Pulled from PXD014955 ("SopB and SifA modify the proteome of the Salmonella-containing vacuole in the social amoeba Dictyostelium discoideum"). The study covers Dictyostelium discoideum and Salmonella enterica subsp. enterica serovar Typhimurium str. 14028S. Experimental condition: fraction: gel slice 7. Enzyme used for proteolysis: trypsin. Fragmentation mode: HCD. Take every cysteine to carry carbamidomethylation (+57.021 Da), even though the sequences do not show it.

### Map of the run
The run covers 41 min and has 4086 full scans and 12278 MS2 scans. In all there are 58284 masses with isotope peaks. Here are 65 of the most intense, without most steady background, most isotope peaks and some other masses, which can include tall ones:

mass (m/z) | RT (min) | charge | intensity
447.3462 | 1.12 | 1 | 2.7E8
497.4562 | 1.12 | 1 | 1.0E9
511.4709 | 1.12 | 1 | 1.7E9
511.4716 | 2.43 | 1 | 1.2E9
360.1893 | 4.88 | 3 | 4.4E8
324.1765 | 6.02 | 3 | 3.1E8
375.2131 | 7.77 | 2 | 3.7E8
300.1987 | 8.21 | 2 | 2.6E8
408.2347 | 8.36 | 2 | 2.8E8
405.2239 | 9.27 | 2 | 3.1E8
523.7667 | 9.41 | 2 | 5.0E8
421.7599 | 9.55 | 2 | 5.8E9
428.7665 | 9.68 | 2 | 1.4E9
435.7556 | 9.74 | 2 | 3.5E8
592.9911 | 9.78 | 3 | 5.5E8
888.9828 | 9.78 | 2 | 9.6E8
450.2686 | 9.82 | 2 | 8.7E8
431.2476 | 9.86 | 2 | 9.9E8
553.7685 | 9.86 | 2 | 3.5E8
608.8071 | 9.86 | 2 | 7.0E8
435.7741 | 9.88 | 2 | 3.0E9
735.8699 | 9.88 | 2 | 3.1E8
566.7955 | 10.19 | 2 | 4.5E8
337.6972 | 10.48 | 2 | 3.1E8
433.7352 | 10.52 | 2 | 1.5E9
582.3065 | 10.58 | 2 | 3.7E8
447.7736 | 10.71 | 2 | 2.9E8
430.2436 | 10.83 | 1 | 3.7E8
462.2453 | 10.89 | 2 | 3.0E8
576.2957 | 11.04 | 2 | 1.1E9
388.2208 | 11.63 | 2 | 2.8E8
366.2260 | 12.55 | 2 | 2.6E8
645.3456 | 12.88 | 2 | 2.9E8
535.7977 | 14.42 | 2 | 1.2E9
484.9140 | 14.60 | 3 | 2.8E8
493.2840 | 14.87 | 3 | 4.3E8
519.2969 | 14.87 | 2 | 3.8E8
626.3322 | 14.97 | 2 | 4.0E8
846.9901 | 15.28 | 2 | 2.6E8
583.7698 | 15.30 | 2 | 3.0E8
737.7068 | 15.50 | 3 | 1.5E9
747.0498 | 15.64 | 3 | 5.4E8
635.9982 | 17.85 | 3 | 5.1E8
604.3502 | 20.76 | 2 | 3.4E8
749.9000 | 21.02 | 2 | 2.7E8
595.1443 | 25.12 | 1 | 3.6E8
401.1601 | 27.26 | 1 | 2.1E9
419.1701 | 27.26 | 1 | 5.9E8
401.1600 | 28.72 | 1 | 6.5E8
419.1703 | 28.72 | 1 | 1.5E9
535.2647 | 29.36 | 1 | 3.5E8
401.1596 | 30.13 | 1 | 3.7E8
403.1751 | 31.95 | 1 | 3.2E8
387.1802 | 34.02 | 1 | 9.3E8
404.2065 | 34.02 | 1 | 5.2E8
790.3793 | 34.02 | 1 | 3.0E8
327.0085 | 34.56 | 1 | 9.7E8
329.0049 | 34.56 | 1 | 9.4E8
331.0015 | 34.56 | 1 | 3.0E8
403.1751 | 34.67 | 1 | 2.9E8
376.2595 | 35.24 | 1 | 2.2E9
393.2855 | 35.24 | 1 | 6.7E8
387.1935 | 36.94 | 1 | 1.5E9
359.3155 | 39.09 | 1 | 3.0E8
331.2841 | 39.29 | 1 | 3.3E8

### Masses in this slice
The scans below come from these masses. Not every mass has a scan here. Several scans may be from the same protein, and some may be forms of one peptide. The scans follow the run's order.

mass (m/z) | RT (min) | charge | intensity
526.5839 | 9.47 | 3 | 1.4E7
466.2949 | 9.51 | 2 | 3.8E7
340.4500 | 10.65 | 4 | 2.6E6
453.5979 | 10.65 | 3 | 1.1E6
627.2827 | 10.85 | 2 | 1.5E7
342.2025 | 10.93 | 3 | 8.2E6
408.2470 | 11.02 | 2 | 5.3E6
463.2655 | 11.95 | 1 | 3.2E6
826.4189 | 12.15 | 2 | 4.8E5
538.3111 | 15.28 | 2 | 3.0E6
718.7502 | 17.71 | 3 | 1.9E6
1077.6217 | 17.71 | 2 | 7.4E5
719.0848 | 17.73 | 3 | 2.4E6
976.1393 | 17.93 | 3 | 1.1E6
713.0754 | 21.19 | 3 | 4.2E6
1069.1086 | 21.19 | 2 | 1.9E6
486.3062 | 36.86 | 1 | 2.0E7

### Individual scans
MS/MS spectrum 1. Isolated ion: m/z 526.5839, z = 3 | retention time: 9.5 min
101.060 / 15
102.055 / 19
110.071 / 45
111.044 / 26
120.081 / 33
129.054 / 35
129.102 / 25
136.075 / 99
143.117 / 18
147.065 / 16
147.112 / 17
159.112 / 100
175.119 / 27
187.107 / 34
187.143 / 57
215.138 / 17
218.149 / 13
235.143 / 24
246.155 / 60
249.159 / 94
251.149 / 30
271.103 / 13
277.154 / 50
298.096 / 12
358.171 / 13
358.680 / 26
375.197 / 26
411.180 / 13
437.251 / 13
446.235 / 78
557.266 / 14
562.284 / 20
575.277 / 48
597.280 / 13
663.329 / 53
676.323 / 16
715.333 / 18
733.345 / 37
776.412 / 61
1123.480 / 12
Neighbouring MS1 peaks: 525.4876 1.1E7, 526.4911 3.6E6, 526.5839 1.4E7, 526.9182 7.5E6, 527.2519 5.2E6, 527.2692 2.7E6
Peak identities:
175.12  y1
246.16  y2
375.20  y3
446.24  y4
575.28  y5
676.32  y6
733.35  y7
187.11  b2
437.25  b4
597.28  b5
358.17  y3-NH3
557.27  y5-H2O
715.33  y7-H2O
1123.48  y10-H2O
159.11  a2
251.15  IH internal
298.10  HC internal
411.18  IHC internal
102.06  immonium E
110.07  immonium H
120.08  immonium F
Assignment: SVIHCFTGTEAEAR (confident, 99%)
Protein: TatD-related DNAse (DDB_G0269630, Q55DK1)

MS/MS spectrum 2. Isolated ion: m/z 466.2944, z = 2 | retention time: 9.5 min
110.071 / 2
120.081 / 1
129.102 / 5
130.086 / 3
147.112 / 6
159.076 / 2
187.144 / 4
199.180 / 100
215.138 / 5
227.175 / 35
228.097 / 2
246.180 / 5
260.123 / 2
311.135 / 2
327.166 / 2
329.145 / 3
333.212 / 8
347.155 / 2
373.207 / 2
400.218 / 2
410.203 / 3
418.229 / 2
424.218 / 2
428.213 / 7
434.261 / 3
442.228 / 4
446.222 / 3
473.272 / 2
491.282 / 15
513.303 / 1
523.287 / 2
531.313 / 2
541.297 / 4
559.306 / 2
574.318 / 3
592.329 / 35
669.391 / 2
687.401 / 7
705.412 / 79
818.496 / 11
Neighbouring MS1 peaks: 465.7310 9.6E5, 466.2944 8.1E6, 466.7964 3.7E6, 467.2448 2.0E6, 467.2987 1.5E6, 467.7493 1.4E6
Peak identities:
147.11  y1
246.18  y2
333.21  y3
434.26  y4
491.28  y5
592.33  y6
705.41  y7
818.50  y8
227.18  b2
129.10  y1-H2O
130.09  y1-NH3
473.27  y5-H2O
574.32  y6-H2O
687.40  y7-H2O
199.18  a2
159.08  TG internal
187.14  IT-CO internal
215.14  IT internal
260.12  TGT internal
347.16  TGTS internal
373.21  ITGT internal
Assignment: IIITGTSVK (confident, 99%)
Protein: TatD-related DNAse (DDB_G0269630, Q55DK1)

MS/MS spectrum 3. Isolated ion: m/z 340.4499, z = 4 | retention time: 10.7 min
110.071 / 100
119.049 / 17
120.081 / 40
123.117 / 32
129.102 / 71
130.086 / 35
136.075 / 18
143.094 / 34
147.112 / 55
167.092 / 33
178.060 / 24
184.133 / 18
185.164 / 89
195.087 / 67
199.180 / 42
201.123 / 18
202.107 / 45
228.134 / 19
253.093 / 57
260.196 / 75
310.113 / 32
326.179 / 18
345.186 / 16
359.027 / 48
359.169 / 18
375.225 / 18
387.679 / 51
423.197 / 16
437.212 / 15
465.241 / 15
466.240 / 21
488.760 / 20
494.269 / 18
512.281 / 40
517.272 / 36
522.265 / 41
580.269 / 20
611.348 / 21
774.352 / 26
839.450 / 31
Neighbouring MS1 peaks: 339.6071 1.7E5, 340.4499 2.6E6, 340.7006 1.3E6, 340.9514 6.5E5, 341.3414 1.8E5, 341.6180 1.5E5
Peak identities:
147.11  y1
260.20  y2
375.23  y3
512.28  y4
611.35  y5
839.45  y7
488.76  y8++
326.18  y8+++
517.27  y9++
345.19  y9+++
129.10  y1-H2O
130.09  y1-NH3
494.27  y4-H2O
199.18  a2
310.11  GHD internal
423.20  GHDL internal
465.24  HDLV internal
110.07  immonium H
Assignment: ILVGHDLVHDLK (confident, 99%)
Protein: RNA exonuclease 4 (rexo4, Q54U94)

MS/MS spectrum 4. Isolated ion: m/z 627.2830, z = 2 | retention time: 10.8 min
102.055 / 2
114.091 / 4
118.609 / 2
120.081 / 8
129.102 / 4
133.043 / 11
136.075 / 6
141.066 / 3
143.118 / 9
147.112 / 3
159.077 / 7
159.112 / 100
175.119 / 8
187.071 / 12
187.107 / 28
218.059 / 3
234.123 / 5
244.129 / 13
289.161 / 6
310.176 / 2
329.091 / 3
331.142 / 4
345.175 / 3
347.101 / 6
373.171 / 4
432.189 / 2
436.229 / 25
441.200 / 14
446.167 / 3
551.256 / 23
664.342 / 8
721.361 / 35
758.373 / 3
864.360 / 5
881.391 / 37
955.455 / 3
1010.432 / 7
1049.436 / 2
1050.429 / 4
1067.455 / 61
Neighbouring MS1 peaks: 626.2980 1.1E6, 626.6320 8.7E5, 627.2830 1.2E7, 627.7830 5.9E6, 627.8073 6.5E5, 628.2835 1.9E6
Peak identities:
175.12  y1
289.16  y2
436.23  y3
551.26  y4
664.34  y5
721.36  y6
881.39  y7
441.20  y7++
1010.43  y8
1067.46  y9
187.11  b2
244.13  b3
373.17  b4
864.36  y7-NH3
432.19  y7-H2O++
1049.44  y9-H2O
1050.43  y9-NH3
159.11  a2
345.18  a4
159.08  GE-CO internal
187.07  GE internal
218.06  CG internal
329.09  GEC-H2O internal
331.14  CGL internal
347.10  GEC internal
446.17  VGEC internal
102.06  immonium E
120.08  immonium F
133.04  immonium C(cam)
Assignment: SVGECGLDFNR (confident, 99%)
Protein: TatD-related DNAse (DDB_G0269630, Q55DK1)

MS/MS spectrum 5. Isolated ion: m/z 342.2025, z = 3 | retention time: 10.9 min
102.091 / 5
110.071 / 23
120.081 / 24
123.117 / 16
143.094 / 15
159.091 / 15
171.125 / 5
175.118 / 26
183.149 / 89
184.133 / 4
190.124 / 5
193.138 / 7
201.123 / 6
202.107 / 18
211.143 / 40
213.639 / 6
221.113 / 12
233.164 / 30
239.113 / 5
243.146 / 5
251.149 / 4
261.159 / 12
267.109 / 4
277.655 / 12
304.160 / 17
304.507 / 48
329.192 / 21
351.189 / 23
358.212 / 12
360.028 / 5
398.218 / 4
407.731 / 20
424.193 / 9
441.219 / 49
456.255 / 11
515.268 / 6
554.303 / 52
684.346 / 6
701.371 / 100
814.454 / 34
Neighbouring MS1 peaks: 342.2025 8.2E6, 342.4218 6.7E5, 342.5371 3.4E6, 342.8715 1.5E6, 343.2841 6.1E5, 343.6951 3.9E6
Peak identities:
175.12  y1
304.16  y2
441.22  y3
221.11  y3++
554.30  y4
277.66  y4++
701.37  y5
351.19  y5++
814.45  y6
407.73  y6++
456.26  y7++
304.51  y7+++
211.14  b2
424.19  y3-NH3
684.35  y5-NH3
183.15  a2
233.16  LF-CO internal
239.11  HE-CO internal
251.15  IH internal
261.16  LF internal
267.11  HE internal
358.21  PLF internal
398.22  FIH internal
110.07  immonium H
120.08  immonium F
Assignment: LPLFIHER (confident, 99%)
Protein: TatD-related DNAse (DDB_G0269630, Q55DK1)

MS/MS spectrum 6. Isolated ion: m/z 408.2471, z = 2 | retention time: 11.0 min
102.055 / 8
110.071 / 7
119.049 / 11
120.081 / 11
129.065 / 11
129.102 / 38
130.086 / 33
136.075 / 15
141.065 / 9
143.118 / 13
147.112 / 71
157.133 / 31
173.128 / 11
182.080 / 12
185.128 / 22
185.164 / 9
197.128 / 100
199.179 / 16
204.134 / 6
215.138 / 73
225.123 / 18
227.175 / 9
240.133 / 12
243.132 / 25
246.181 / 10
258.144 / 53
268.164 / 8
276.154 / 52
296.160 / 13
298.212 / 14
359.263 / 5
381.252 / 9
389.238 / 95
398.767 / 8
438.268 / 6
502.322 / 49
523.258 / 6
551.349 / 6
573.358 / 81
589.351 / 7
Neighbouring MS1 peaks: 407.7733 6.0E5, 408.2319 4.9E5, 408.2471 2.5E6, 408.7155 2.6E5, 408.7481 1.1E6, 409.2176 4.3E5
Peak identities:
147.11  y1
276.15  y2
389.24  y3
502.32  y4
573.36  y5
243.13  b2
129.10  y1-H2O
130.09  y1-NH3
258.14  y2-H2O
225.12  b2-H2O
296.16  b3-H2O
102.06  a1
215.14  a2
157.13  LA-CO internal
185.13  LA internal
199.18  LL-CO internal
227.18  LL internal
298.21  LAL internal
Assignment: ELALLEK (possible, 50%); else EIALLEK (possible, 50%)
Protein: RNA exonuclease 4 (rexo4, Q54U94) (or a close relative)

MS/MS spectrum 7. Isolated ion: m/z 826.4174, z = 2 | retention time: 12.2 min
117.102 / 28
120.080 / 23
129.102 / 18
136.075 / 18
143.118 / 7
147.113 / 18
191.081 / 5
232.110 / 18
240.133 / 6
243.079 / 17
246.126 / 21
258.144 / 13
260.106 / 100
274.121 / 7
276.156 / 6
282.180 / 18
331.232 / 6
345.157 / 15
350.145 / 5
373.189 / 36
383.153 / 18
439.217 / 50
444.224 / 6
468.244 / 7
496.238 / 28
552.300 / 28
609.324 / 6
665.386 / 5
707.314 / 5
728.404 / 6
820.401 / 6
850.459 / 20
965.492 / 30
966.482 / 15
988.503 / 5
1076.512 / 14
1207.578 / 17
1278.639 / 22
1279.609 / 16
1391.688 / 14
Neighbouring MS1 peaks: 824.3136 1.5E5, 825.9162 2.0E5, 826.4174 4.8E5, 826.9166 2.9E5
Peak identities:
147.11  y1
276.16  y2
439.22  y3
552.30  y4
665.39  y5
850.46  y7
965.49  y8
1207.58  y10
1278.64  y11
260.11  b2
373.19  b3
444.22  b4
129.10  y1-H2O
258.14  y2-H2O
1076.51  y9-NH3
232.11  a2
246.13  CI-CO internal
274.12  CI internal
345.16  CIA internal
136.08  immonium Y
Assignment: VCIANQN(deam)GQIIYEK isolated at M+1 (probable, 90%)
Protein: RNA exonuclease 4 (rexo4, Q54U94)

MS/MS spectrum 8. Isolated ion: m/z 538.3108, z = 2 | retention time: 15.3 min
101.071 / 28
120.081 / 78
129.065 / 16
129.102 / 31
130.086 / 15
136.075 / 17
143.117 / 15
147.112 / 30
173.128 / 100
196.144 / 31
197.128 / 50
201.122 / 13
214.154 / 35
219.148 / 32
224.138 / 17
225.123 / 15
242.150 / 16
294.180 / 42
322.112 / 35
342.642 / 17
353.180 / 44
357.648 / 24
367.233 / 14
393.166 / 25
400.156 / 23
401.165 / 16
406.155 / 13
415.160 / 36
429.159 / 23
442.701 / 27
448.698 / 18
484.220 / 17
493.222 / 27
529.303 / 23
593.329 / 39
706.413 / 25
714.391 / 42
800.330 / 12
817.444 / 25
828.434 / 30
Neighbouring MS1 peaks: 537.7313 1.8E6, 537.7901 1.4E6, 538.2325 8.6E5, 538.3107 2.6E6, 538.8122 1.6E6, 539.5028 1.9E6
Peak identities:
147.11  y1
294.18  y2
593.33  y5
706.41  y6
242.15  b2
129.10  y1-H2O
130.09  y1-NH3
817.44  y7-NH3
224.14  b2-H2O
225.12  b2-NH3
353.18  b3-NH3
101.07  a1
214.15  a2
529.30  p-H2O++
120.08  immonium F
Assignment: QIQLGIEFK (probable, 90%)
Protein: TatD-related DNAse (DDB_G0269630, Q55DK1)

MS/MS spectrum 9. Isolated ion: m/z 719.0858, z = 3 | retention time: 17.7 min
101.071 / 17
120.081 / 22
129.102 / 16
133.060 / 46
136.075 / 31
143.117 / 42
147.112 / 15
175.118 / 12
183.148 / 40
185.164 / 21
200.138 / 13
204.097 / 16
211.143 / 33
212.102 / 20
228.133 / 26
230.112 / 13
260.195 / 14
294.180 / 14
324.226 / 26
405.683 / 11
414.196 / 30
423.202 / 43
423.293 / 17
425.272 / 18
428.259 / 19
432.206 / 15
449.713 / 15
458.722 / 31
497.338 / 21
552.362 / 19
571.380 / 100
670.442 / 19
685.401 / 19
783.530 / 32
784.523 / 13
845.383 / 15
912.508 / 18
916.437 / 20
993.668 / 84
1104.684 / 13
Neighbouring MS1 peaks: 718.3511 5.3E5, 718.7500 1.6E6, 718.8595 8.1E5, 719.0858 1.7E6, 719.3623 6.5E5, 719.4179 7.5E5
Peak identities:
147.11  y1
260.20  y2
571.38  y5
670.44  y6
783.53  y7
993.67  y9
497.34  y9++
230.11  b2
432.21  b4
129.10  y1-H2O
552.36  y10-H2O++
212.10  b2-H2O
414.20  b4-H2O
916.44  b9-H2O
101.07  a1
183.15  PI-CO internal
200.14  VQ-CO internal
211.14  PI internal
228.13  VQ internal
324.23  PIL internal
423.29  PILV internal
425.27  PTII internal
Assignment: QTTTTTQTAVQPILVPTIIK isolated at M+1 (probable, 90%)
Protein: TatD-related DNAse (DDB_G0269630, Q55DK1)

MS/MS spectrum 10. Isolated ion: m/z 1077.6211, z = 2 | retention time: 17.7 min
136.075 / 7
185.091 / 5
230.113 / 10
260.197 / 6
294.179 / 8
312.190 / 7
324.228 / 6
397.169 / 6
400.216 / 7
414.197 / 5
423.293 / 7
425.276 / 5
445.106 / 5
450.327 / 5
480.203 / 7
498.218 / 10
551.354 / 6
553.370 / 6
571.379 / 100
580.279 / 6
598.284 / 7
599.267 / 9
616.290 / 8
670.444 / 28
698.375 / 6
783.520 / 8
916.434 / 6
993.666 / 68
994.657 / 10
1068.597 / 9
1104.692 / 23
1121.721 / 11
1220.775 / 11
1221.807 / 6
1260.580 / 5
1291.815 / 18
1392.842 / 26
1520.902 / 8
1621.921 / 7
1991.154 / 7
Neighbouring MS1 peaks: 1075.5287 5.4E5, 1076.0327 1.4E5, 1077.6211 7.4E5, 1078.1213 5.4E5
Peak identities:
260.20  y2
571.38  y5
670.44  y6
783.52  y7
993.67  y9
1121.72  y10
1220.78  y11
1291.82  y12
1520.90  y14
230.11  b2
553.37  y5-H2O
1104.69  y10-NH3
414.20  b4-H2O
616.29  b6-H2O
916.43  b9-H2O
1068.60  p-H2O++
294.18  PTI-H2O internal
312.19  PTI internal
324.23  PIL internal
400.22  QTAV internal
423.29  PILV internal
425.28  PTII internal
Assignment: QTTTTTQTAVQPILVPTIIK (probable, 90%)
Protein: TatD-related DNAse (DDB_G0269630, Q55DK1)

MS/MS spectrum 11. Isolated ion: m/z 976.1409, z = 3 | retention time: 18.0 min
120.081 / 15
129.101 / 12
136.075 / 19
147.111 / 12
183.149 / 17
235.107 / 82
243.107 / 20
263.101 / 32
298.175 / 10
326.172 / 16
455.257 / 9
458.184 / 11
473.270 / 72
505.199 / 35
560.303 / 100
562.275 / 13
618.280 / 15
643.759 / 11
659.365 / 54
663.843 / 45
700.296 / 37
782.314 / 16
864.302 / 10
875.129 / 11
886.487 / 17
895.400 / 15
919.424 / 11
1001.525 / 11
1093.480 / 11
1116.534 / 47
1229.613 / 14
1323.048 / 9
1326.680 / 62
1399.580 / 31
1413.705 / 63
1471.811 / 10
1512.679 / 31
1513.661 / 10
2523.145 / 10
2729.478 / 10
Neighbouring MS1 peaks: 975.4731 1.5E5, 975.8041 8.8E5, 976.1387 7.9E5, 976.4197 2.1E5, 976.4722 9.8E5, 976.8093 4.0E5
Peak identities:
147.11  y1
473.27  y4
560.30  y5
659.37  y6
886.49  y8
1001.53  y9
1116.53  y10
1229.61  y11
1326.68  y12
663.84  y12++
1413.71  y13
263.10  b2
505.20  b4
618.28  b5
643.76  b10++
1399.58  b11
700.30  b11++
1512.68  b12
129.10  y1-H2O
455.26  y4-H2O
235.11  a2
243.11  NQ internal
298.18  ISP internal
458.18  IDDN internal
120.08  immonium F
Assignment: DFNQLCQEHNIISPIDDNLVSPTQK isolated at M+1 (confident, 99%)
Protein: RNA exonuclease 4 (rexo4, Q54U94)

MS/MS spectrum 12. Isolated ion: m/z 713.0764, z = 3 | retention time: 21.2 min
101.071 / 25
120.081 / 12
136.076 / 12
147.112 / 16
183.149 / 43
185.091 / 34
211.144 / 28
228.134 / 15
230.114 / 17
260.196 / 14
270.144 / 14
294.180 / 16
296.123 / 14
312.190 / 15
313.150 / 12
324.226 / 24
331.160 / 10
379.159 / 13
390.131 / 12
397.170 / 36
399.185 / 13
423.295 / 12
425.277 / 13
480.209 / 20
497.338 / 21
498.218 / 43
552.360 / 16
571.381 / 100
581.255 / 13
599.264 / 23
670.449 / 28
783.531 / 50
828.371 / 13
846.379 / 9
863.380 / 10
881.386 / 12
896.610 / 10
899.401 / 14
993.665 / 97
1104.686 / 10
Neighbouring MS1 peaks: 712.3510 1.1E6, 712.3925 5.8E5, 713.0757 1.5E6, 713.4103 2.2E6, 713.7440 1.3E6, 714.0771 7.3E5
Compared with scan 10, this peptide measures about 17.02 Da lighter. Recurring here: scan 10's y2, y5, y6, y7 and y9.
Peak identities:
147.11  y1
260.20  y2
571.38  y5
670.45  y6
783.53  y7
896.61  y8
993.67  y9
497.34  y9++
846.38  b8
1104.69  y10-NH3
552.36  y10-H2O++
296.12  b3-H2O
397.17  b4-H2O
498.22  b5-H2O
599.26  b6-H2O
828.37  b8-H2O
899.40  b9-H2O
185.09  a2
183.15  PI-CO internal
211.14  PI internal
228.13  VQ internal
230.11  TQ internal
294.18  PTI-H2O internal
312.19  PTI internal
313.15  TTQ-H2O internal
324.23  PIL internal
331.16  TTQ internal
423.30  PILV internal
425.28  PTII internal
101.07  immonium Q
Assignment: (pyro)-QTTTTTQTAVQPILVPTIIK (probable, 90%)
Protein: TatD-related DNAse (DDB_G0269630, Q55DK1)

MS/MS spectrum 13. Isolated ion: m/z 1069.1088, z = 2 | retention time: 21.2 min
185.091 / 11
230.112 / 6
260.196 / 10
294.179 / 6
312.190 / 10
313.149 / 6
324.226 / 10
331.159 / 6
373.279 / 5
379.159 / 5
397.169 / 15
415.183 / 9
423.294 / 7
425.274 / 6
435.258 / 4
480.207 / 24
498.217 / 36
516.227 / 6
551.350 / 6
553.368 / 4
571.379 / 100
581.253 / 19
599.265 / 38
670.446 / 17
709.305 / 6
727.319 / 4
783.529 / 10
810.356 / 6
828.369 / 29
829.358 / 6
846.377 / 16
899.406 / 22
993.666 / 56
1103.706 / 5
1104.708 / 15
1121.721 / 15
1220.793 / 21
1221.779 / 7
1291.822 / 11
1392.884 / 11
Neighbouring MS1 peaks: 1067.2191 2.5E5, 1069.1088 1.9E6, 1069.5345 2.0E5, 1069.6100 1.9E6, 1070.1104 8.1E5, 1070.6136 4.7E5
Same neutral mass as scan 12, in a different charge state and at about the same time. Shared peaks include that scan's b8, y2, y5, y6, y7 and y9.
Peak identities:
260.20  y2
373.28  y3
571.38  y5
670.45  y6
783.53  y7
993.67  y9
1121.72  y10
1220.79  y11
1291.82  y12
1392.88  y13
415.18  b4
516.23  b5
846.38  b8
553.37  y5-H2O
1103.71  y10-H2O
1104.71  y10-NH3
397.17  b4-H2O
498.22  b5-H2O
599.27  b6-H2O
727.32  b7-H2O
828.37  b8-H2O
829.36  b8-NH3
899.41  b9-H2O
185.09  a2
230.11  TQ internal
294.18  PTI-H2O internal
312.19  PTI internal
313.15  TTQ-H2O internal
324.23  PIL internal
331.16  TTQ internal
423.29  PILV internal
425.27  PTII internal
Assignment: (pyro)-QTTTTTQTAVQPILVPTIIK (confident, 99%)
Protein: TatD-related DNAse (DDB_G0269630, Q55DK1)

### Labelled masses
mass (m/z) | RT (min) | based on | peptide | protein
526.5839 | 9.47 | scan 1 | SVIHCFTGTEAEAR | TatD-related DNAse (Q55DK1)
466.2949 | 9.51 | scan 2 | IIITGTSVK | TatD-related DNAse (Q55DK1)
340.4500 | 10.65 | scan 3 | ILVGHDLVHDLK | rexo4
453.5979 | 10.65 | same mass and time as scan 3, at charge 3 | ILVGHDLVHDLK | rexo4
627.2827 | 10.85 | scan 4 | SVGECGLDFNR | TatD-related DNAse (Q55DK1)
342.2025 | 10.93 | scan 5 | LPLFIHER | TatD-related DNAse (Q55DK1)
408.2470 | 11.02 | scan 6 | ELALLEK (I or L uncertain) | rexo4 (or a close relative)
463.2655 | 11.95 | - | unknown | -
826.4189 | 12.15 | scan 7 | VCIANQN(deam)GQIIYEK isolated at M+1 | rexo4
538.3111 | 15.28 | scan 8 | QIQLGIEFK | TatD-related DNAse (Q55DK1)
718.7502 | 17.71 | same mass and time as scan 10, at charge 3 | QTTTTTQTAVQPILVPTIIK | TatD-related DNAse (Q55DK1)
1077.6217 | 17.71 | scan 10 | QTTTTTQTAVQPILVPTIIK | TatD-related DNAse (Q55DK1)
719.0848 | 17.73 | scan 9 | QTTTTTQTAVQPILVPTIIK isolated at M+1 | TatD-related DNAse (Q55DK1)
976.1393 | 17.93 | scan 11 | DFNQLCQEHNIISPIDDNLVSPTQK isolated at M+1 | rexo4
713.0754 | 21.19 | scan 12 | (pyro)-QTTTTTQTAVQPILVPTIIK | TatD-related DNAse (Q55DK1)
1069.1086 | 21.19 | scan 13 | (pyro)-QTTTTTQTAVQPILVPTIIK | TatD-related DNAse (Q55DK1)
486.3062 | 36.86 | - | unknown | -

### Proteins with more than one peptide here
- Scans 1, 2, 4, 5, 8, 9, 10, 12 and 13: 6 peptides of TatD-related DNAse (DDB_G0269630, Q55DK1). These scans cover residues 36-55, 93-101, 164-174, 189-205 and 227-240 of its 348 residues.
- Scans 3, 6, 7 and 11: 4 peptides of RNA exonuclease 4 (rexo4, Q54U94). These scans cover residues 14-20, 90-114, 145-158 and 203-214 of its 298 residues. 1 of the peptides could also come from a close relative.